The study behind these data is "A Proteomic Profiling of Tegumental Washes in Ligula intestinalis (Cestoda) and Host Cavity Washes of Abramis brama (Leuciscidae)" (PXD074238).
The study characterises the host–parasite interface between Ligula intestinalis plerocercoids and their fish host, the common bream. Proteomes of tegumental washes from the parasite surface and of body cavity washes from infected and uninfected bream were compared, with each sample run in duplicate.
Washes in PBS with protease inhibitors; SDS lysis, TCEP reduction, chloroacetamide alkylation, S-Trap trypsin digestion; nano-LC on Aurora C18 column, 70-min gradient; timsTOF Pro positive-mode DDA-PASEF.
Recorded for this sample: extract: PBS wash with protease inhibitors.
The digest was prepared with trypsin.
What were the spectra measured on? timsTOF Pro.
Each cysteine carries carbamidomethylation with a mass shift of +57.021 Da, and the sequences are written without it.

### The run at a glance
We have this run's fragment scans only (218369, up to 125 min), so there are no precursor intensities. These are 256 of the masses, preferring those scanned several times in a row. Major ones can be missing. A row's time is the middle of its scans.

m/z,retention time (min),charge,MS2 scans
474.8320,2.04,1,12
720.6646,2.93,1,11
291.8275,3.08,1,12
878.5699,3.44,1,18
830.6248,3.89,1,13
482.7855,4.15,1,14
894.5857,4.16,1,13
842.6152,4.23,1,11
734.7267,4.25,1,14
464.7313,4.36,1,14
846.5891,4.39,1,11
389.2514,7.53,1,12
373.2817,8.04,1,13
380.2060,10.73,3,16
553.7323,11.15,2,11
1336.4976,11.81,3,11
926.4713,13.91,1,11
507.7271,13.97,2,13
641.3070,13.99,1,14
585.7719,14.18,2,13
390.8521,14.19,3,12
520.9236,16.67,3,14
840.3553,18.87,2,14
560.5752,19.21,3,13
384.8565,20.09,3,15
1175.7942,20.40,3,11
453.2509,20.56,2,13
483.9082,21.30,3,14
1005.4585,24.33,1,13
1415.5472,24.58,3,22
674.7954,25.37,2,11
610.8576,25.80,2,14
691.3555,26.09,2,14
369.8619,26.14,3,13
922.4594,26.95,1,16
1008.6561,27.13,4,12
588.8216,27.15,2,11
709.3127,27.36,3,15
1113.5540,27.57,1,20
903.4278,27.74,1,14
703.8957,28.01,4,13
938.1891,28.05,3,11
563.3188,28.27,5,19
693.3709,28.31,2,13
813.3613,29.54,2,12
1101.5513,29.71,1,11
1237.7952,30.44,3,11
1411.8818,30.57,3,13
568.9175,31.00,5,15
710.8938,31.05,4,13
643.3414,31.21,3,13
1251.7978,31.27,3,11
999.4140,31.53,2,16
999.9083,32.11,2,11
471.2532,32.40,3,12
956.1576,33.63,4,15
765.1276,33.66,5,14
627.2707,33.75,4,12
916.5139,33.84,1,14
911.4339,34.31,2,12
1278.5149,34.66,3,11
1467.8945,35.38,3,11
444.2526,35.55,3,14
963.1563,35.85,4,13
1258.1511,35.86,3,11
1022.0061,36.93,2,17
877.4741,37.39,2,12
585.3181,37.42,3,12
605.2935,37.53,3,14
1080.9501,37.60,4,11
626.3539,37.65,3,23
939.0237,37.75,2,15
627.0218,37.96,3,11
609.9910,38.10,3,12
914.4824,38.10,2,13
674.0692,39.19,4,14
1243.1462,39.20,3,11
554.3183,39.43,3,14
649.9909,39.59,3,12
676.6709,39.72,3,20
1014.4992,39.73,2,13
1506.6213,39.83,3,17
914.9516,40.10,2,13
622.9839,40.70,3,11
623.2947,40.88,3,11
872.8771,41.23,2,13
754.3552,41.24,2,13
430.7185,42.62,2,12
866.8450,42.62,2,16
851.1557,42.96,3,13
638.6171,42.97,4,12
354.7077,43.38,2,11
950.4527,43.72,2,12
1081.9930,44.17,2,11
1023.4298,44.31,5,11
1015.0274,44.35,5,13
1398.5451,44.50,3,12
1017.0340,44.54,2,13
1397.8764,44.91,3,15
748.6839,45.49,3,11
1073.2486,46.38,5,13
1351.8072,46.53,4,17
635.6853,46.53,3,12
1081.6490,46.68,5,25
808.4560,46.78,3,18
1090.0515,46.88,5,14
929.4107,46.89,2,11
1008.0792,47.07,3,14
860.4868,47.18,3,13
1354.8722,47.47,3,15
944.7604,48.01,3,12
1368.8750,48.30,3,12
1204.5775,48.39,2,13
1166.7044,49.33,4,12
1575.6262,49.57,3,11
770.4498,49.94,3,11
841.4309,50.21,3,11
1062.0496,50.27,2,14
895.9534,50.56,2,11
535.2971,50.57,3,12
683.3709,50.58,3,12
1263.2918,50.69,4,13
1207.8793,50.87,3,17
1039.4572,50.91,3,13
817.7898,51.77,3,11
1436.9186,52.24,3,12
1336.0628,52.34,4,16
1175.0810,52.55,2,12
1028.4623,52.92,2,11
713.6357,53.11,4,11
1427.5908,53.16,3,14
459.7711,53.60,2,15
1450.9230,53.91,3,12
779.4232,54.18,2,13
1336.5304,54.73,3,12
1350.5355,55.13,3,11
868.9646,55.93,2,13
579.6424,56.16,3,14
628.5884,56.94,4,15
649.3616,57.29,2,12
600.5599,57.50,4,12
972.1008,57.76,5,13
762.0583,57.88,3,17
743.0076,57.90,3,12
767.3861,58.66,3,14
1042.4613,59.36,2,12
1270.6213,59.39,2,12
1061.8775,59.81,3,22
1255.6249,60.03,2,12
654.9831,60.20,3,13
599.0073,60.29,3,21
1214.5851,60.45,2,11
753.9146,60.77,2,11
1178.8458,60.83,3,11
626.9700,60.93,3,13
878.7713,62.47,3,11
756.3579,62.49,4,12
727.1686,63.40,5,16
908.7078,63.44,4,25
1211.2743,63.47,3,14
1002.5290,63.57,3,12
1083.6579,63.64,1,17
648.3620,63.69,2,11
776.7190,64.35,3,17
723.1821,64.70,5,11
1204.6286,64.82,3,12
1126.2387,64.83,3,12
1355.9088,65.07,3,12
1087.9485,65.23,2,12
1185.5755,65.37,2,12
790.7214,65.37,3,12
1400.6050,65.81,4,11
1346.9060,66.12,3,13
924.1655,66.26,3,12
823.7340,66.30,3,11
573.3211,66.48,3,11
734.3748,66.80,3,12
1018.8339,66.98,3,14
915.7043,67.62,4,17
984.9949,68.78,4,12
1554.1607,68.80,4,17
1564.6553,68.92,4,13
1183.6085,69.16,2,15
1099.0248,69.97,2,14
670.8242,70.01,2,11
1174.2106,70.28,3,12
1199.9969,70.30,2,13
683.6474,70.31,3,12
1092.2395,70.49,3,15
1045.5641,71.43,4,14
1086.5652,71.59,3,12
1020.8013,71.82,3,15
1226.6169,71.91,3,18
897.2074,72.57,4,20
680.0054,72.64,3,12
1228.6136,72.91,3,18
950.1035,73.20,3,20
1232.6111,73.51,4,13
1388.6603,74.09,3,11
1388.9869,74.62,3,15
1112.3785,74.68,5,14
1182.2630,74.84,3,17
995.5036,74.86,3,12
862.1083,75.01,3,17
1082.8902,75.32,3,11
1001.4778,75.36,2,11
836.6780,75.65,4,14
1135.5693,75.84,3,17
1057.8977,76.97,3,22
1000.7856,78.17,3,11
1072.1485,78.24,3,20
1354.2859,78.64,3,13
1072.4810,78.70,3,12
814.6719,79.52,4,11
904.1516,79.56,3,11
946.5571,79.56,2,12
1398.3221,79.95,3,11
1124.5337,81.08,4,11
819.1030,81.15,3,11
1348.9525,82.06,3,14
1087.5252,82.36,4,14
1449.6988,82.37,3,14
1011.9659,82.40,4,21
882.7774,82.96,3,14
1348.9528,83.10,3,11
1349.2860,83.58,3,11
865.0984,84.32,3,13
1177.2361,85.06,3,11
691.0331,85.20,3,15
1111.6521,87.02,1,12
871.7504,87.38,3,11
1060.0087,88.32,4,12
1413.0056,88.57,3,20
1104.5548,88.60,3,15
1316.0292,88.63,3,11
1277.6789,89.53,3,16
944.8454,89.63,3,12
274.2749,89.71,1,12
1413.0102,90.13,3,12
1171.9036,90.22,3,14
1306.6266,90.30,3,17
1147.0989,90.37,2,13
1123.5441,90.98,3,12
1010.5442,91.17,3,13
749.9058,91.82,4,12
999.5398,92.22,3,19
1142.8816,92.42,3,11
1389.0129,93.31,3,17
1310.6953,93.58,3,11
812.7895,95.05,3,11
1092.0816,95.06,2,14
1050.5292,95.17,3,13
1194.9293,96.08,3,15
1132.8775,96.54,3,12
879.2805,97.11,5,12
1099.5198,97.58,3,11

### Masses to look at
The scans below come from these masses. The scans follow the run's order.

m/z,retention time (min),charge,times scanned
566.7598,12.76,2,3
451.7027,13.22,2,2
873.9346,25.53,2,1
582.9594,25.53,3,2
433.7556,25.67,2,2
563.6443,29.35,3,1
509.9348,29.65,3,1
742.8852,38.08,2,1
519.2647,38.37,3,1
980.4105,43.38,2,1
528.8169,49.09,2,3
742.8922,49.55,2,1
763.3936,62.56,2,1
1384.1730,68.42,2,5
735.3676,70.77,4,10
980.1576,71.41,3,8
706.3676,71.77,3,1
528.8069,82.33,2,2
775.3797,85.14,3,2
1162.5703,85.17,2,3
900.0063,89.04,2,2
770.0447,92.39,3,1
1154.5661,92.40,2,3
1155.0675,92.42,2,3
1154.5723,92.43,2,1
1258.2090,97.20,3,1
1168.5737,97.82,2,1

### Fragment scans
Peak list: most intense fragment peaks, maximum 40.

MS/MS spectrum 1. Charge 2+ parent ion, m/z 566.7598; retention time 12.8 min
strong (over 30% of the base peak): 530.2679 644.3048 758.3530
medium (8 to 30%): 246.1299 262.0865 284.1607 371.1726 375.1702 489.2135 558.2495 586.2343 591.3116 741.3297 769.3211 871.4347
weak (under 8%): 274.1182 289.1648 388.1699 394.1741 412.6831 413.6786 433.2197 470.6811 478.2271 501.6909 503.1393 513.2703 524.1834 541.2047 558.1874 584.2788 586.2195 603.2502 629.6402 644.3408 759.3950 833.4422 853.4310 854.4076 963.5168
Proposed sequence: TCINNPSGNR (0.99)
What each peak is: 262.0865: b2 | 289.1648: y2 | 371.1726: y7-17^2+ | 375.1702: b3 | 433.2197: y4 | 489.2135: b4 | 530.2679: y5 | 558.2495: prec-17^2+ | 586.2343: b5-17 | 603.2502: b5 | 644.3048: y6 | 741.3297: y7-17 | 758.3530: y7 | 769.3211: b7-18 | 853.4310: y8-18 | 854.4076: y8-17 | 871.4347: y8

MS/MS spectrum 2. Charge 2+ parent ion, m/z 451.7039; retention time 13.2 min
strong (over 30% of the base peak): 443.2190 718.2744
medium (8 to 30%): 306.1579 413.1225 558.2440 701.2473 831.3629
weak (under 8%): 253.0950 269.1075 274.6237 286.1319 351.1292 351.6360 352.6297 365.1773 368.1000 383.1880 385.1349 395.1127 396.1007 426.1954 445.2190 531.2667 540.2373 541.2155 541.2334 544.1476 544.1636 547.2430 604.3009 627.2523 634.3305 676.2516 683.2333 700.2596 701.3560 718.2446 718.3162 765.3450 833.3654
Proposed sequence: AICDHMR (0.99)
What each peak is: 253.0950: DH internal | 269.1075: HM internal | 306.1579: y2 | 351.1292: y5-17^2+ | 413.1225: CDH internal | 426.1954: y3-17 | 443.2190: y3 | 540.2373: y4-18 | 541.2155: y4-17 | 544.1636: CDHM internal | 558.2440: y4 | 700.2596: y5-18 | 701.2473: y5-17 | 718.2744: y5 | 831.3629: y6

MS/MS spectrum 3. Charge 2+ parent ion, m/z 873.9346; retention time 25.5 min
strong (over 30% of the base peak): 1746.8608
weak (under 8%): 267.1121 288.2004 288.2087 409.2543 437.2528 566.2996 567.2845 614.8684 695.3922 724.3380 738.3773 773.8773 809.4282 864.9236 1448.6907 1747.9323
Proposed sequence: SLVHEKDEAAYSEIR (0.90)
What each peak is: 288.2004: y2 | 409.2543: a4 | 437.2528: b4 | 566.2996: b5 | 724.3380: y12^2+ | 738.3773: y6 | 773.8773: y13^2+ | 809.4282: b7 | 864.9236: prec-18^2+ | 1746.8608: prec

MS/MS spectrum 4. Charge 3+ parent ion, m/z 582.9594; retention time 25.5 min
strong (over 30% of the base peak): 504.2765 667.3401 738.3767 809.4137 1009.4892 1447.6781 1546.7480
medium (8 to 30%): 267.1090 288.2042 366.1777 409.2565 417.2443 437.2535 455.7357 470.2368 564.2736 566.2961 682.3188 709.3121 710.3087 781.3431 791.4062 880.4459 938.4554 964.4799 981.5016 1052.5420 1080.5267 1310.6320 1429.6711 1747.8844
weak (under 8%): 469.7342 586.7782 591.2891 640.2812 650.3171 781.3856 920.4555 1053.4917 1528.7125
Same neutral mass as scan 3, at another charge and at about the same time. Shared peaks include that scan's b4, b5, b7, y2 and y6.
Proposed sequence: SLVHEKDEAAYSEIR (0.99)
What each peak is: 267.1090: HE internal | 288.2042: y2 | 366.1777: VHE internal | 409.2565: a4 | 417.2443: y3 | 437.2535: b4 | 469.7342: b8^2+ | 504.2765: y4 | 566.2961: b5 | 591.2891: y10^2+ | 650.3171: y5-17 | 667.3401: y5 | 738.3767: y6 | 791.4062: b7-18 | 809.4137: b7 | 920.4555: b8-18 | 938.4554: b8 | 981.5016: a9 | 1009.4892: b9 | 1052.5420: a10 | 1053.4917: y9 | 1080.5267: b10 | 1310.6320: y11 | 1429.6711: y12-18 | 1447.6781: y12 | 1528.7125: y13-18 | 1546.7480: y13

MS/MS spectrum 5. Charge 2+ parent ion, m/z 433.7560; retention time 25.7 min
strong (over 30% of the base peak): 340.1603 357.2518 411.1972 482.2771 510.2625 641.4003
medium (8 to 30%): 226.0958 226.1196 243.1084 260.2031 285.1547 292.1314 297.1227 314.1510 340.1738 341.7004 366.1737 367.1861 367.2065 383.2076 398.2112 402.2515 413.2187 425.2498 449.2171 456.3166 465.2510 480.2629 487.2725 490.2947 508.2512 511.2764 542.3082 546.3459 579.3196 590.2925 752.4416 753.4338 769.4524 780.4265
Proposed sequence: PQNAVPIK (0.95)
What each peak is: 226.1196: b2 | 243.1084: QN internal | 285.1547: NAV internal | 340.1603: b3 | 357.2518: y3 | 411.1972: b4 | 425.2498: prec-17^2+ | 456.3166: y4 | 510.2625: b5 | 590.2925: b6-17 | 641.4003: y6 | 752.4416: y7-17 | 769.4524: y7

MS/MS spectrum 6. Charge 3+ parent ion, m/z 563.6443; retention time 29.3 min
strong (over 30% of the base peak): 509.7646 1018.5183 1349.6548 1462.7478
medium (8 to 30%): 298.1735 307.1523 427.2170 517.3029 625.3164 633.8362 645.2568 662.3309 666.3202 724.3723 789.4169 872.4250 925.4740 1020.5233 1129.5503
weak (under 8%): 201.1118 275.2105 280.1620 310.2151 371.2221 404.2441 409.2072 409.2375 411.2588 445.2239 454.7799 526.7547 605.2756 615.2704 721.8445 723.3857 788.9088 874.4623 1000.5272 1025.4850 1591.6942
Proposed sequence: IILTTEPMKEEEKK (0.90)
What each peak is: 275.2105: y2 | 404.2441: y3 | 445.2239: LTTE internal | 509.7646: y8^2+ | 662.3309: y5 | 666.3202: y11-18^2+ | 1000.5272: y8-18 | 1018.5183: y8 | 1129.5503: y9-18 | 1349.6548: y11 | 1462.7478: y12

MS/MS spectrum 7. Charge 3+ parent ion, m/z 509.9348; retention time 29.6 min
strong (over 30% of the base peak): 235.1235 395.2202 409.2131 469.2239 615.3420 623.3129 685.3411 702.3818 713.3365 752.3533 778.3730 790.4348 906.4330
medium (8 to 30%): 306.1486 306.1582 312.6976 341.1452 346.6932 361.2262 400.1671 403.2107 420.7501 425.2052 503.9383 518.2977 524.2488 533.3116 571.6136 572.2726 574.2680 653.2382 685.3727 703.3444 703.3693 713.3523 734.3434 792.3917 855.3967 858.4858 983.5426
Proposed sequence: PHAYPFLSPDQKK (0.99)
What each peak is: 235.1235: b2 | 306.1582: b3 | 341.1452: PDQ internal | 469.2239: b4 | 503.9383: prec-18^3+ | 518.2977: y4 | 615.3420: y5 | 702.3818: y6 | 713.3365: b6

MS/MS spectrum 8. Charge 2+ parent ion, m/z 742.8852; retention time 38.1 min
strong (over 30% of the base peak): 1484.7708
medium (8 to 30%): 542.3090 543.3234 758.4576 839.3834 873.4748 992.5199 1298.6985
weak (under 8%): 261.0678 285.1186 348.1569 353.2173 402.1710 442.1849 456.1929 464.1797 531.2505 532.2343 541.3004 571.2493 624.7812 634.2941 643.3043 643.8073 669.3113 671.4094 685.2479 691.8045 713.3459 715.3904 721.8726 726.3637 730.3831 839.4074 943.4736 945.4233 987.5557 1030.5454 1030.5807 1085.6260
Proposed sequence: GETNPIDSKPGTIR (0.90)
What each peak is: 542.3090: y10^2+ | 543.3234: y5 | 671.4094: y6 | 873.4748: y8 | 1298.6985: y12 | 1484.7708: prec

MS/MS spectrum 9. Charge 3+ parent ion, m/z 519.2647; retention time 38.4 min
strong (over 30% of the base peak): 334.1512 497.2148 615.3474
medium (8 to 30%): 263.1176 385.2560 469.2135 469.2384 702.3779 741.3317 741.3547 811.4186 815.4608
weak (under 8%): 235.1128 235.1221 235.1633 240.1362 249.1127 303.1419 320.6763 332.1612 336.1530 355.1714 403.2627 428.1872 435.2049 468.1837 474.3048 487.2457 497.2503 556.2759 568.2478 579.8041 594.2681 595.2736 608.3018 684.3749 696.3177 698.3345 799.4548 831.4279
Against scan 7, this peptide measures about 27.99 Da heavier. The peaks in common include that scan's y5 and y6. Shifted by that mass: that scan's b2 to 263.1176, b3 to 334.1512, b4 to 497.2148, b6 to 741.3317.
Proposed sequence: [+27.9949]-PHAYPFLSPDQKK (0.90)
What each peak is: 235.1221: a2 | 249.1127: b4^2+ | 263.1176: b2 | 332.1612: AYP internal | 334.1512: b3 | 385.2560: y3-18 | 403.2627: y3 | 469.2384: PDQK internal | 497.2148: b4 | 594.2681: b5 | 615.3474: y5 | 684.3749: y6-18 | 702.3779: y6 | 741.3317: b6 | 815.4608: y7

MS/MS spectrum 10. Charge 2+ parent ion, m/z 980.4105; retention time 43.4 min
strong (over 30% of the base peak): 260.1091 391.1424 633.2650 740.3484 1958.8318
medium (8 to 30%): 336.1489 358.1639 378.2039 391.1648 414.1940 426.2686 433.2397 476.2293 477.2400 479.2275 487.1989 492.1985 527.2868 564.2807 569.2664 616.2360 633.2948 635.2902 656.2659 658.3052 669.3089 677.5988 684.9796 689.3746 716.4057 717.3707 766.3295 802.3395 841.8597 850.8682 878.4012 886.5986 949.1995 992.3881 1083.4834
Proposed sequence: MQMLEDEDDLAYETEK (0.90)
What each peak is: 260.1091: b2 | 358.1639: LED internal | 391.1424: b3 | 487.1989: b4-17 | 616.2360: b5-17 | 633.2650: b5 | 669.3089: y5 | 740.3484: y6 | 841.8597: y14-18^2+ | 850.8682: y14^2+ | 992.3881: b8 | 1083.4834: y9

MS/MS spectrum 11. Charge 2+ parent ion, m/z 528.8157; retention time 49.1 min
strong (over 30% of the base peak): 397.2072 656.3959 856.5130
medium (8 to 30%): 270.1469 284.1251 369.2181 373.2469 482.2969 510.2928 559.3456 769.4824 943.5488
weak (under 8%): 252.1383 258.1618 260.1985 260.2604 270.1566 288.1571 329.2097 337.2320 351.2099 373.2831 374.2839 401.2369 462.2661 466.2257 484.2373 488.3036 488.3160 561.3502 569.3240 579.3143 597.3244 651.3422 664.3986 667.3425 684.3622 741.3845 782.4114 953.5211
Proposed sequence: LSSLPADILK (0.99)
What each peak is: 260.1985: y2 | 270.1469: b3-18 | 284.1251: PAD internal | 288.1571: b3 | 373.2469: a4 | 373.2831: y3 | 397.2072: LPAD internal | 401.2369: b4 | 488.3036: y4 | 510.2928: PADIL internal | 559.3456: y5 | 569.3240: b6 | 656.3959: y6 | 684.3622: b7 | 769.4824: y7 | 856.5130: y8 | 943.5488: y9

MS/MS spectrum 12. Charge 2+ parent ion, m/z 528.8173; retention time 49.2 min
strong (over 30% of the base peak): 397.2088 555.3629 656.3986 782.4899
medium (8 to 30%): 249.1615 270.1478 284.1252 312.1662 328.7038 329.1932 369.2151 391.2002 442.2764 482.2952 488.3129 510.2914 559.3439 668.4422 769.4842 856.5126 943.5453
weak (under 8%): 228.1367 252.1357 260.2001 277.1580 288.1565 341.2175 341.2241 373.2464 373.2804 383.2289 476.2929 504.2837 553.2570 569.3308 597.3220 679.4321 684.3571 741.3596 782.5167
Same precursor as scan 11 and at about the same time. Shared peaks include scan 11's y2, y3, y4, y5, y6, y7, y8 and y9.
Proposed sequence: LSSLPADILK (0.99)
What each peak is: 260.2001: y2 | 270.1478: b3-18 | 284.1252: PAD internal | 288.1565: b3 | 328.7038: y6^2+ | 369.2151: SLPA internal | 373.2804: y3 | 383.2289: b4-18 | 397.2088: LPAD internal | 488.3129: y4 | 510.2914: PADIL internal | 559.3439: y5 | 569.3308: b6 | 656.3986: y6 | 684.3571: b7 | 769.4842: y7 | 856.5126: y8 | 943.5453: y9

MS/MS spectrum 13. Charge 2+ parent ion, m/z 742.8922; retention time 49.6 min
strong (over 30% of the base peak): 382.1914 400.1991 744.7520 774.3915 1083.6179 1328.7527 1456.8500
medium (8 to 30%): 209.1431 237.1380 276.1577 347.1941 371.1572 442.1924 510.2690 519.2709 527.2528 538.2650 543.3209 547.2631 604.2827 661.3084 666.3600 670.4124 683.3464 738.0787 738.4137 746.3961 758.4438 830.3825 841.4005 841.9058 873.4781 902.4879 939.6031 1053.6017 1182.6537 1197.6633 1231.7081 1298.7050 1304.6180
The same precursor as scan 8, but 11 min later. The peaks in common include scan 8's y5, y8 and y12.
Proposed sequence: GETNPIDSKPGTIR (0.90)
What each peak is: 543.3209: y5 | 758.4438: y7 | 873.4781: y8 | 1083.6179: y10 | 1197.6633: y11 | 1298.7050: y12

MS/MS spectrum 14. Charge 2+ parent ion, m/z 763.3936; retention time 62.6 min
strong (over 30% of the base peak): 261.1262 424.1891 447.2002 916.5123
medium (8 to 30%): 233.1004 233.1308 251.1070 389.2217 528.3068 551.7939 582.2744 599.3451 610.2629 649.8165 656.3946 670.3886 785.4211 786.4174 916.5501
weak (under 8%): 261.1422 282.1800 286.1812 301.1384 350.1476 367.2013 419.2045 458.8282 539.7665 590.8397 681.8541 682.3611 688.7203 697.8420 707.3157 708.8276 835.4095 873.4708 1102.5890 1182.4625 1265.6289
Proposed sequence: not identified

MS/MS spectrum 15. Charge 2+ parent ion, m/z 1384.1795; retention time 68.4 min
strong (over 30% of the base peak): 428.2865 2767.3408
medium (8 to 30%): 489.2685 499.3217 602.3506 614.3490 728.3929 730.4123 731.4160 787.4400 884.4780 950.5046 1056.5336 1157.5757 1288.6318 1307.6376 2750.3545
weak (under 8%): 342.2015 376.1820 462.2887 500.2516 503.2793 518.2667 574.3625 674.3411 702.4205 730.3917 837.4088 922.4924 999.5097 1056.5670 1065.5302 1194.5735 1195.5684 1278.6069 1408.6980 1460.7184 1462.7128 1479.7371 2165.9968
Proposed sequence: IVEFLQGYDEITAMTGDGVNDAPALK (0.99)
What each peak is: 342.2015: b3 | 428.2865: y4 | 489.2685: b4 | 499.3217: y5 | 574.3625: a5 | 602.3506: b5 | 614.3490: y6 | 702.4205: a6 | 728.3929: y7 | 730.4123: b6 | 787.4400: b7 | 884.4780: y9 | 950.5046: b8 | 999.5097: y10 | 1056.5336: y11 | 1065.5302: b9 | 1157.5757: y12 | 1194.5735: b10 | 1195.5684: b10 M+1 | 1288.6318: y13 | 1307.6376: b11 | 1408.6980: b12 | 1460.7184: y15 | 1462.7128: b13-17 | 1479.7371: b13 | 2165.9968: y21 | 2767.3408: prec

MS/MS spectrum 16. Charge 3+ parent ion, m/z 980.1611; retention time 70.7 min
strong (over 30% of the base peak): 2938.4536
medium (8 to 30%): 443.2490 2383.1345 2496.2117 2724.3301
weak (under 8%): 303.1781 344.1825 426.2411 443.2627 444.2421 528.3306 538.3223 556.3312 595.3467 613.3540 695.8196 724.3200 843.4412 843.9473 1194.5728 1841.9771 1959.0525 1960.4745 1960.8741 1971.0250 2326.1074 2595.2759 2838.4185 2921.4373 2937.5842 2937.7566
Proposed sequence: TIEVIGGTELHDATIHGVEMLYAAQRN (0.60); alternatively anything else (0.40)
What each peak is: 344.1825: b3 | 443.2490: b4 | 538.3223: b5-18 | 556.3312: b5 | 595.3467: b6-18 | 613.3540: b6 | 1194.5728: y10 | 2326.1074: y21 | 2383.1345: y22 | 2496.2117: y23 | 2595.2759: y24 | 2724.3301: y25 | 2938.4536: prec

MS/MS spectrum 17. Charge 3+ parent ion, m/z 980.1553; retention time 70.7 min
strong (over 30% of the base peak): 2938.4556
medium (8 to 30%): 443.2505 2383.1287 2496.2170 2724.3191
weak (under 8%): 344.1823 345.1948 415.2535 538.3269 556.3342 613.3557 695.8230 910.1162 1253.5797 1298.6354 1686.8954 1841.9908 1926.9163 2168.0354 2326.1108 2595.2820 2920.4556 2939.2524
Proposed sequence: TIEVIGGTELHDATIHGVEMLYAAQRN (0.60); alternatively anything else (0.40)
What each peak is: 344.1823: b3 | 415.2535: a4 | 443.2505: b4 | 538.3269: b5-18 | 556.3342: b5 | 613.3557: b6 | 2168.0354: y19 | 2326.1108: y21 | 2383.1287: y22 | 2496.2170: y23 | 2595.2820: y24 | 2724.3191: y25 | 2938.4556: prec

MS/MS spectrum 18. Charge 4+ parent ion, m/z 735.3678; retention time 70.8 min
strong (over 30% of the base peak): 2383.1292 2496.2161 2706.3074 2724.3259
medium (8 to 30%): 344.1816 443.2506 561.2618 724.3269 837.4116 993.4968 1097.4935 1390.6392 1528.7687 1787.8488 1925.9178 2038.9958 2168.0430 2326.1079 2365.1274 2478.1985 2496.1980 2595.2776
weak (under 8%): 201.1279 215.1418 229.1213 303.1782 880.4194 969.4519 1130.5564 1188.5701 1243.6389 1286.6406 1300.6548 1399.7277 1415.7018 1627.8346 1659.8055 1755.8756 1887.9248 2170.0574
Proposed sequence: TIEVIGGTELHDATIHGVEMLYAAQRN (0.85); alternatively anything else (0.15)
What each peak is: 344.1816: b3 | 443.2506: b4 | 837.4116: y15^2+ | 1925.9178: y17 | 2038.9958: y18 | 2168.0430: y19 | 2326.1079: y21 | 2365.1274: y22-18 | 2383.1292: y22 | 2478.1985: y23-18 | 2496.2161: y23 | 2595.2776: y24 | 2706.3074: y25-18 | 2724.3259: y25

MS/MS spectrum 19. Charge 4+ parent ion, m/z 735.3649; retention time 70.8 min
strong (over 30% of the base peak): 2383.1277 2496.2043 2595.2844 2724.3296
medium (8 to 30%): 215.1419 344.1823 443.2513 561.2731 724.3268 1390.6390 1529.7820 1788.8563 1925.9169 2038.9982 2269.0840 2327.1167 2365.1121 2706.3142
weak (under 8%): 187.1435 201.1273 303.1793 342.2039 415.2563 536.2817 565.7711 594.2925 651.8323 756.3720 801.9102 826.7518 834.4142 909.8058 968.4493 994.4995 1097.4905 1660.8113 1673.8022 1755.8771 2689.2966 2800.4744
The same precursor as scan 18 and at about the same time. The peaks in common include that scan's b3, b4, y17, y18, y22, y23, y24 and y25.
Proposed sequence: TIEVIGGTELHDATIHGVEMLYAAQRN (0.85); alternatively anything else (0.15)
What each peak is: 187.1435: a2 | 215.1419: b2 | 344.1823: b3 | 443.2513: b4 | 801.9102: y14^2+ | 1788.8563: y16 | 1925.9169: y17 | 2038.9982: y18 | 2269.0840: y20 | 2365.1121: y22-18 | 2383.1277: y22 | 2496.2043: y23 | 2595.2844: y24 | 2706.3142: y25-18 | 2724.3296: y25

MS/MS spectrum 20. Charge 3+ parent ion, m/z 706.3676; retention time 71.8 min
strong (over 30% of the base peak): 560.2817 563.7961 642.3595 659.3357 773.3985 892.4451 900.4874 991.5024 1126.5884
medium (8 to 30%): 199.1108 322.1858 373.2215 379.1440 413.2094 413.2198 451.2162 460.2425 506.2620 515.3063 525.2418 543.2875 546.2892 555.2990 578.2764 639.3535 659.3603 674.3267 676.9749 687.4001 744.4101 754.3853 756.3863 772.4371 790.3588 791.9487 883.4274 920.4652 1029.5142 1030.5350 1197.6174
Proposed sequence: VPGFIQMFAPEGALVFHEK (0.98)
What each peak is: 413.2094: y3 | 506.2620: y9-18^2+ | 543.2875: PGFIQ internal | 560.2817: y4 | 563.7961: y10^2+ | 642.3595: b6 | 659.3603: y5 | 674.3267: PGFIQM internal | 772.4371: y6 | 773.3985: b7 | 900.4874: y8 | 920.4652: b8 | 991.5024: b9 | 1126.5884: y10 | 1197.6174: y11

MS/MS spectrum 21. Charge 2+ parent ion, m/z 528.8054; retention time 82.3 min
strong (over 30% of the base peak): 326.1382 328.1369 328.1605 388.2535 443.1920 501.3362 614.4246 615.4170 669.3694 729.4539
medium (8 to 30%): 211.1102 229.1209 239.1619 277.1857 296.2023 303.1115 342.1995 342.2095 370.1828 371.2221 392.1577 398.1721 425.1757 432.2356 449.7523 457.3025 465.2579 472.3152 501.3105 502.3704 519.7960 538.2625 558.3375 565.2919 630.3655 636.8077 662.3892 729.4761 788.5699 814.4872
Proposed sequence: [+27.9949]-LWDLLLQK (0.80); alternatively anything else (0.20)
What each peak is: 328.1605: b2 | 342.1995: DLL internal | 371.2221: y3-17 | 388.2535: y3 | 425.1757: b3-18 | 443.1920: b3 | 449.7523: y7-17^2+ | 501.3362: y4 | 519.7960: prec-18^2+ | 538.2625: b4-18 | 614.4246: y5 | 669.3694: b5 | 729.4539: y6

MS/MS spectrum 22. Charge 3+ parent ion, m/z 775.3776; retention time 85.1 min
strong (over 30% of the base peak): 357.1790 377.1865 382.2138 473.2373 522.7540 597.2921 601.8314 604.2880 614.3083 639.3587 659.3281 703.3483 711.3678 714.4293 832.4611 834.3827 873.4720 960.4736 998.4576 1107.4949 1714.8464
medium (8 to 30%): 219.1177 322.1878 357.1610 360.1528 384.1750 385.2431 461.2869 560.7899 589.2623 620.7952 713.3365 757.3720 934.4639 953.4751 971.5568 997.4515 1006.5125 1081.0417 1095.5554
Proposed sequence: VTAINDPFIDLQYMVYM[+15.9949]FK (0.90)
What each peak is: 357.1790: DLQ internal | 360.1528: DPF internal | 385.2431: b4 | 473.2373: DPFI internal | 597.2921: b6-17 | 604.2880: y4 | 614.3083: b6 | 703.3483: y5 | 711.3678: b7 | 834.3827: y6 | 997.4515: y7

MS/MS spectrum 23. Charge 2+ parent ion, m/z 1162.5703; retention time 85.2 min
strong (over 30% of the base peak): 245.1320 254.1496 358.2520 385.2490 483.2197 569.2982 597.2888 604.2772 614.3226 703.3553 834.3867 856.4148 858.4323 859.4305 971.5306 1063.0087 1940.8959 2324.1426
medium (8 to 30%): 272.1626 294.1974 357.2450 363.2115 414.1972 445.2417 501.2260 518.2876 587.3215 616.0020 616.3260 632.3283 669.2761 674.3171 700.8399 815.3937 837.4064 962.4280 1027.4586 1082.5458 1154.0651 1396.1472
The same neutral mass as scan 22, at another charge and at about the same time. Shared peaks include scan 22's b4, b6, y4, y5 and y6.
Proposed sequence: VTAINDPFIDLQYMVYM[+15.9949]FK (0.90)
What each peak is: 254.1496: b3-18 | 272.1626: b3 | 385.2490: b4 | 597.2888: b6-17 | 604.2772: y4 | 614.3226: b6 | 703.3553: y5 | 834.3867: y6 | 858.4323: b8 | 859.4305: b8 M+1 | 971.5306: b9 | 1154.0651: prec-17^2+ | 2324.1426: prec

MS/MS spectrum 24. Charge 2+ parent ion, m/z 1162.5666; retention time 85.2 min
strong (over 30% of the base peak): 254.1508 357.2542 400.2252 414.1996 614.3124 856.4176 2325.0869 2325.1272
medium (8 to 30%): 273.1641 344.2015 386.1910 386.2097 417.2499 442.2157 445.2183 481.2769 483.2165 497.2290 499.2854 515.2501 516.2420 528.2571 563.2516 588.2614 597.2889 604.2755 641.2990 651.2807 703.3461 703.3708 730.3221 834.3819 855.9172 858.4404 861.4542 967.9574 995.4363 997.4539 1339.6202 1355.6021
The same precursor as scan 23 and at about the same time. The peaks in common include that scan's b6, b8, y4, y5 and y6.
Proposed sequence: VTAINDPFIDLQYMVYM[+15.9949]FK (0.90)
What each peak is: 254.1508: b3-18 | 414.1996: AIND internal | 481.2769: b5-18 | 499.2854: b5 | 597.2889: b6-17 | 604.2755: y4 | 614.3124: b6 | 703.3461: y5 | 834.3819: y6 | 855.9172: y13^2+ | 856.4176: y13^2+ M+1 | 858.4404: b8 | 997.4539: y7

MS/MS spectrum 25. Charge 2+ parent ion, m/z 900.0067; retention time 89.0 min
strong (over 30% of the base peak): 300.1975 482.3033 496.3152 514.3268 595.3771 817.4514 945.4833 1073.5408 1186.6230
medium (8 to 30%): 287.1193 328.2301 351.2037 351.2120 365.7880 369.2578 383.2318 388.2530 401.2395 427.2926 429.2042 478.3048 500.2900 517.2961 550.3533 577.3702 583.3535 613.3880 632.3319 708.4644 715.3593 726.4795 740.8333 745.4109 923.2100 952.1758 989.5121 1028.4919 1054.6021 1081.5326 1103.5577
Proposed sequence: SVILTVLQEALDEAGLK (0.98)
What each peak is: 300.1975: b3 | 388.2530: y4 | 427.2926: VILT internal | 496.3152: b5-18 | 514.3268: b5 | 517.2961: y5 | 595.3771: b6-18 | 613.3880: b6 | 632.3319: y6 | 708.4644: b7-18 | 726.4795: b7 | 745.4109: y7 | 945.4833: y9 | 1054.6021: b10 | 1073.5408: y10 | 1186.6230: y11

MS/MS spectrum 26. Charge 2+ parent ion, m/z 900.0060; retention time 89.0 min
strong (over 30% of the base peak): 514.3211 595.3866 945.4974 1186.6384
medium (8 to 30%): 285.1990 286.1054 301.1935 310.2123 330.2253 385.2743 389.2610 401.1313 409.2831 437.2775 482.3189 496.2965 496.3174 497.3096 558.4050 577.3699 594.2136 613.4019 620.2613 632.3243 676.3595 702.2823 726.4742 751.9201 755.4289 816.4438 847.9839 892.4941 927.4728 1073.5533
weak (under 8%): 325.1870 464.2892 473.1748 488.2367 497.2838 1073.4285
The same precursor as scan 25 and at about the same time. The peaks in common include scan 25's b5, b6, b7, y6, y9, y10 and y11.
Proposed sequence: SVILTVLQEALDEAGLK (0.90)
What each peak is: 496.3174: b5-18 | 514.3211: b5 | 595.3866: b6-18 | 613.4019: b6 | 632.3243: y6 | 726.4742: b7 | 816.4438: y8 | 847.9839: y16-17^2+ | 927.4728: y9-18 | 945.4974: y9 | 1073.5533: y10 | 1186.6384: y11

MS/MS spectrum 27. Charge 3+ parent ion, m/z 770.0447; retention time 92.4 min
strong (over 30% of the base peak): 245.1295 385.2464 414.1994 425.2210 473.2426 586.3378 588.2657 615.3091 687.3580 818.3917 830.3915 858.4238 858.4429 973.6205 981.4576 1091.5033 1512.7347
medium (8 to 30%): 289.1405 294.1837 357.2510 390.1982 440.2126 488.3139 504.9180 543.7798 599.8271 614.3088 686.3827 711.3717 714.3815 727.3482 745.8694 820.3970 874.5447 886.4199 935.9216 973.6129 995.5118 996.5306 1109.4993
Compared with scan 22, this peptide measures about 16.00 Da lighter. The peaks in common include that scan's b4, b6 and b7. Moved by the same mass: that scan's y5 to 687.3580, y6 to 818.3917, y7 to 981.4576.
Proposed sequence: VTAINDPFIDLQYMVYMFK (0.99)
What each peak is: 294.1837: y2 | 357.2510: a4 | 385.2464: b4 | 414.1994: AIND internal | 425.2210: y3 | 440.2126: INDP internal | 473.2426: DPFI internal | 614.3088: b6 | 687.3580: y5 | 711.3717: b7 | 714.3815: PFIDLQ internal | 818.3917: y6 | 858.4429: b8 | 981.4576: y7 | 1109.4993: y8

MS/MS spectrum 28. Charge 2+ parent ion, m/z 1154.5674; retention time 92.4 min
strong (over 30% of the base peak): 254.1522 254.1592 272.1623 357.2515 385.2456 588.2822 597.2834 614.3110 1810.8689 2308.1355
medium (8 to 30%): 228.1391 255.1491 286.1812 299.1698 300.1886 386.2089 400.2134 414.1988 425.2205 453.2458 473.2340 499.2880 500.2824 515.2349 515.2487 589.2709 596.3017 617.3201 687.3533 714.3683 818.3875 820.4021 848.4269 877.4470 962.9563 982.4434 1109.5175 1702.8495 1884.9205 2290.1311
Same neutral mass as scan 27, at another charge and at about the same time. Shared peaks include that scan's b4, b6, y3, y5, y6 and y8.
Proposed sequence: VTAINDPFIDLQYMVYMFK (0.99)
What each peak is: 254.1522: b3-18 | 272.1623: b3 | 299.1698: AIN internal | 357.2515: a4 | 385.2456: b4 | 414.1988: AIND internal | 425.2205: y3 | 499.2880: b5 | 588.2822: y4 | 596.3017: b6-18 | 597.2834: b6-17 | 614.3110: b6 | 687.3533: y5 | 818.3875: y6 | 1109.5175: y8 | 1702.8495: b15-18 | 2308.1355: prec

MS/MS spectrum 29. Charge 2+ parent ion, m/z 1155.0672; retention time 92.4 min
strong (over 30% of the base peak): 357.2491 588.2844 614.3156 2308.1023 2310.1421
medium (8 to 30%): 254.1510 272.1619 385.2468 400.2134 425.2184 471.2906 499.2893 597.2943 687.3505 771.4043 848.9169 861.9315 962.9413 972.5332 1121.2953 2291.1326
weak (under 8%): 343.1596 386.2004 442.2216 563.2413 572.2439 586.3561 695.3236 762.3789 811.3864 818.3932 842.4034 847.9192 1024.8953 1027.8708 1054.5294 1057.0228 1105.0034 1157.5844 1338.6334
Proposed sequence: VTAINDPFIDLQYMVYMFK at M+1 (0.85); alternatively VTAINDPFIDLQ[+0.9840]YMVYMFK (0.05)
What each peak is, assuming the first: 254.1510: b3-18 | 272.1619: b3 | 343.1596: IND internal | 357.2491: a4 | 385.2468: b4 | 425.2184: y3 | 471.2906: a5 | 499.2893: b5 | 588.2844: y4 | 597.2943: b6-17 | 614.3156: b6 | 687.3505: y5 | 818.3932: y6 | 847.9192: y13^2+ | 1054.5294: y17^2+

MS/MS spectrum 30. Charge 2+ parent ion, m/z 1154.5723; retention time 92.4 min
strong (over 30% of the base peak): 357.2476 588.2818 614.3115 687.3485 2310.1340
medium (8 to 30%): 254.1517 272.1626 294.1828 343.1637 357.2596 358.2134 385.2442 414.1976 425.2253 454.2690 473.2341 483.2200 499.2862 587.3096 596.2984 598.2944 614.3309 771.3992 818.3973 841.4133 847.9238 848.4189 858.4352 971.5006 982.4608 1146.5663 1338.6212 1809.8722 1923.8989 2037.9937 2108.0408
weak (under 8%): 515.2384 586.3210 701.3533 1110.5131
Same precursor as scan 28 and at about the same time. The peaks in common include that scan's b3, b4, b5, b6, y3, y4, y5 and y6.
Proposed sequence: VTAINDPFIDLQYMVYMFK (0.99)
What each peak is: 254.1517: b3-18 | 272.1626: b3 | 294.1828: y2 | 343.1637: IND internal | 357.2476: a4 | 358.2134: PFI internal | 385.2442: b4 | 414.1976: AIND internal | 425.2253: y3 | 499.2862: b5 | 586.3210: a6 | 588.2818: y4 | 596.2984: b6-18 | 614.3115: b6 | 687.3485: y5 | 818.3973: y6 | 841.4133: b8-17 | 847.9238: y13^2+ | 848.4189: y13^2+ M+1 | 858.4352: b8 | 971.5006: b9 | 1809.8722: y14 | 1923.8989: y15 | 2108.0408: y17

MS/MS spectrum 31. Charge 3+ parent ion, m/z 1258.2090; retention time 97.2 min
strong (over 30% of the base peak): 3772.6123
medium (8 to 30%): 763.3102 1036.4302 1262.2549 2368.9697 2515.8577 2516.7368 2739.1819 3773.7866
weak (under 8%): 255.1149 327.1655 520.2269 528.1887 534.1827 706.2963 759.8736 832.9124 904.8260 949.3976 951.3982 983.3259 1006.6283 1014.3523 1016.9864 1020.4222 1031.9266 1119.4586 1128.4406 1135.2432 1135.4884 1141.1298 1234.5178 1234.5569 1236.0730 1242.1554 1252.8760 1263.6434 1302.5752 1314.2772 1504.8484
Proposed sequence: DACEGDSGGPMMTLFHDTWFLVGLVSWGEGCGQR (0.90)
What each peak is: 520.2269: y4 | 706.2963: y6 | 763.3102: y7 | 832.9124: y15^2+ | 949.3976: y8 | 1036.4302: y9 | 1119.4586: b20-18^2+ | 1128.4406: b20^2+ | 1135.4884: y10 | 1234.5178: b22^2+ | 2368.9697: b21 | 3772.6123: prec

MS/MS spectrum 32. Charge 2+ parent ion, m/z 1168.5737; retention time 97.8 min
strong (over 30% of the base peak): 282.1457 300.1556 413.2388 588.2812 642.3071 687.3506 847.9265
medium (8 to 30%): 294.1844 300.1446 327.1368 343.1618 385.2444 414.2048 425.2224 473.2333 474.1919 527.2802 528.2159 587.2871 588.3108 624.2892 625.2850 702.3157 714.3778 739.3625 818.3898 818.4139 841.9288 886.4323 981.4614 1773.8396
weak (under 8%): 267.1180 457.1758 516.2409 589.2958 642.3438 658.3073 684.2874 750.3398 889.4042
Relative to scan 30, this peptide measures about 28.00 Da heavier. Shared peaks include that scan's y2, y3, y4, y5, y6 and y13^2+. Shifted by that mass: that scan's b4 to 413.2388, b5 to 527.2802, b6 to 642.3071, b8 to 886.4323.
Proposed sequence: [+27.9949]-VTAINDPFIDLQYMVYMFK (0.90)
What each peak is: 282.1457: b3-18 | 294.1844: y2 | 300.1556: b3 | 343.1618: IND internal | 385.2444: a4 | 413.2388: b4 | 425.2224: y3 | 527.2802: b5 | 588.2812: y4 | 624.2892: b6-18 | 625.2850: b6-17 | 642.3071: b6 | 687.3506: y5 | 714.3778: PFIDLQ internal | 739.3625: b7 | 818.3898: y6 | 847.9265: y13^2+ | 886.4323: b8 | 981.4614: y7

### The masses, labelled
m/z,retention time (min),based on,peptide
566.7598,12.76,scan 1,TCINNPSGNR
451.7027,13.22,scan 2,AICDHMR
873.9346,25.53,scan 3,SLVHEKDEAAYSEIR
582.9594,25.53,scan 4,SLVHEKDEAAYSEIR
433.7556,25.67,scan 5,PQNAVPIK
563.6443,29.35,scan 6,IILTTEPMKEEEKK
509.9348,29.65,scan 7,PHAYPFLSPDQKK
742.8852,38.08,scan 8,GETNPIDSKPGTIR
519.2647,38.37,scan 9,[+27.9949]-PHAYPFLSPDQKK
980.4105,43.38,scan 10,MQMLEDEDDLAYETEK
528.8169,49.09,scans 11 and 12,LSSLPADILK
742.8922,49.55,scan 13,GETNPIDSKPGTIR
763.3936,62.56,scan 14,not assigned
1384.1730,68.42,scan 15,IVEFLQGYDEITAMTGDGVNDAPALK
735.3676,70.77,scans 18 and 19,TIEVIGGTELHDATIHGVEMLYAAQRN
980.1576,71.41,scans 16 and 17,TIEVIGGTELHDATIHGVEMLYAAQRN (uncertain)
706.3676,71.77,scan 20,VPGFIQMFAPEGALVFHEK
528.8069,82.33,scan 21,[+27.9949]-LWDLLLQK (uncertain)
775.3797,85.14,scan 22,VTAINDPFIDLQYMVYM[+15.9949]FK
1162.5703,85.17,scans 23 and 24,VTAINDPFIDLQYMVYM[+15.9949]FK
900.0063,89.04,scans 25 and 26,SVILTVLQEALDEAGLK
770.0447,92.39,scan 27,VTAINDPFIDLQYMVYMFK
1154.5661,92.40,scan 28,VTAINDPFIDLQYMVYMFK
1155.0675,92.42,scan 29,VTAINDPFIDLQYMVYMFK at M+1
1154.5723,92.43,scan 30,VTAINDPFIDLQYMVYMFK
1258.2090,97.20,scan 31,DACEGDSGGPMMTLFHDTWFLVGLVSWGEGCGQR
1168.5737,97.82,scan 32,[+27.9949]-VTAINDPFIDLQYMVYMFK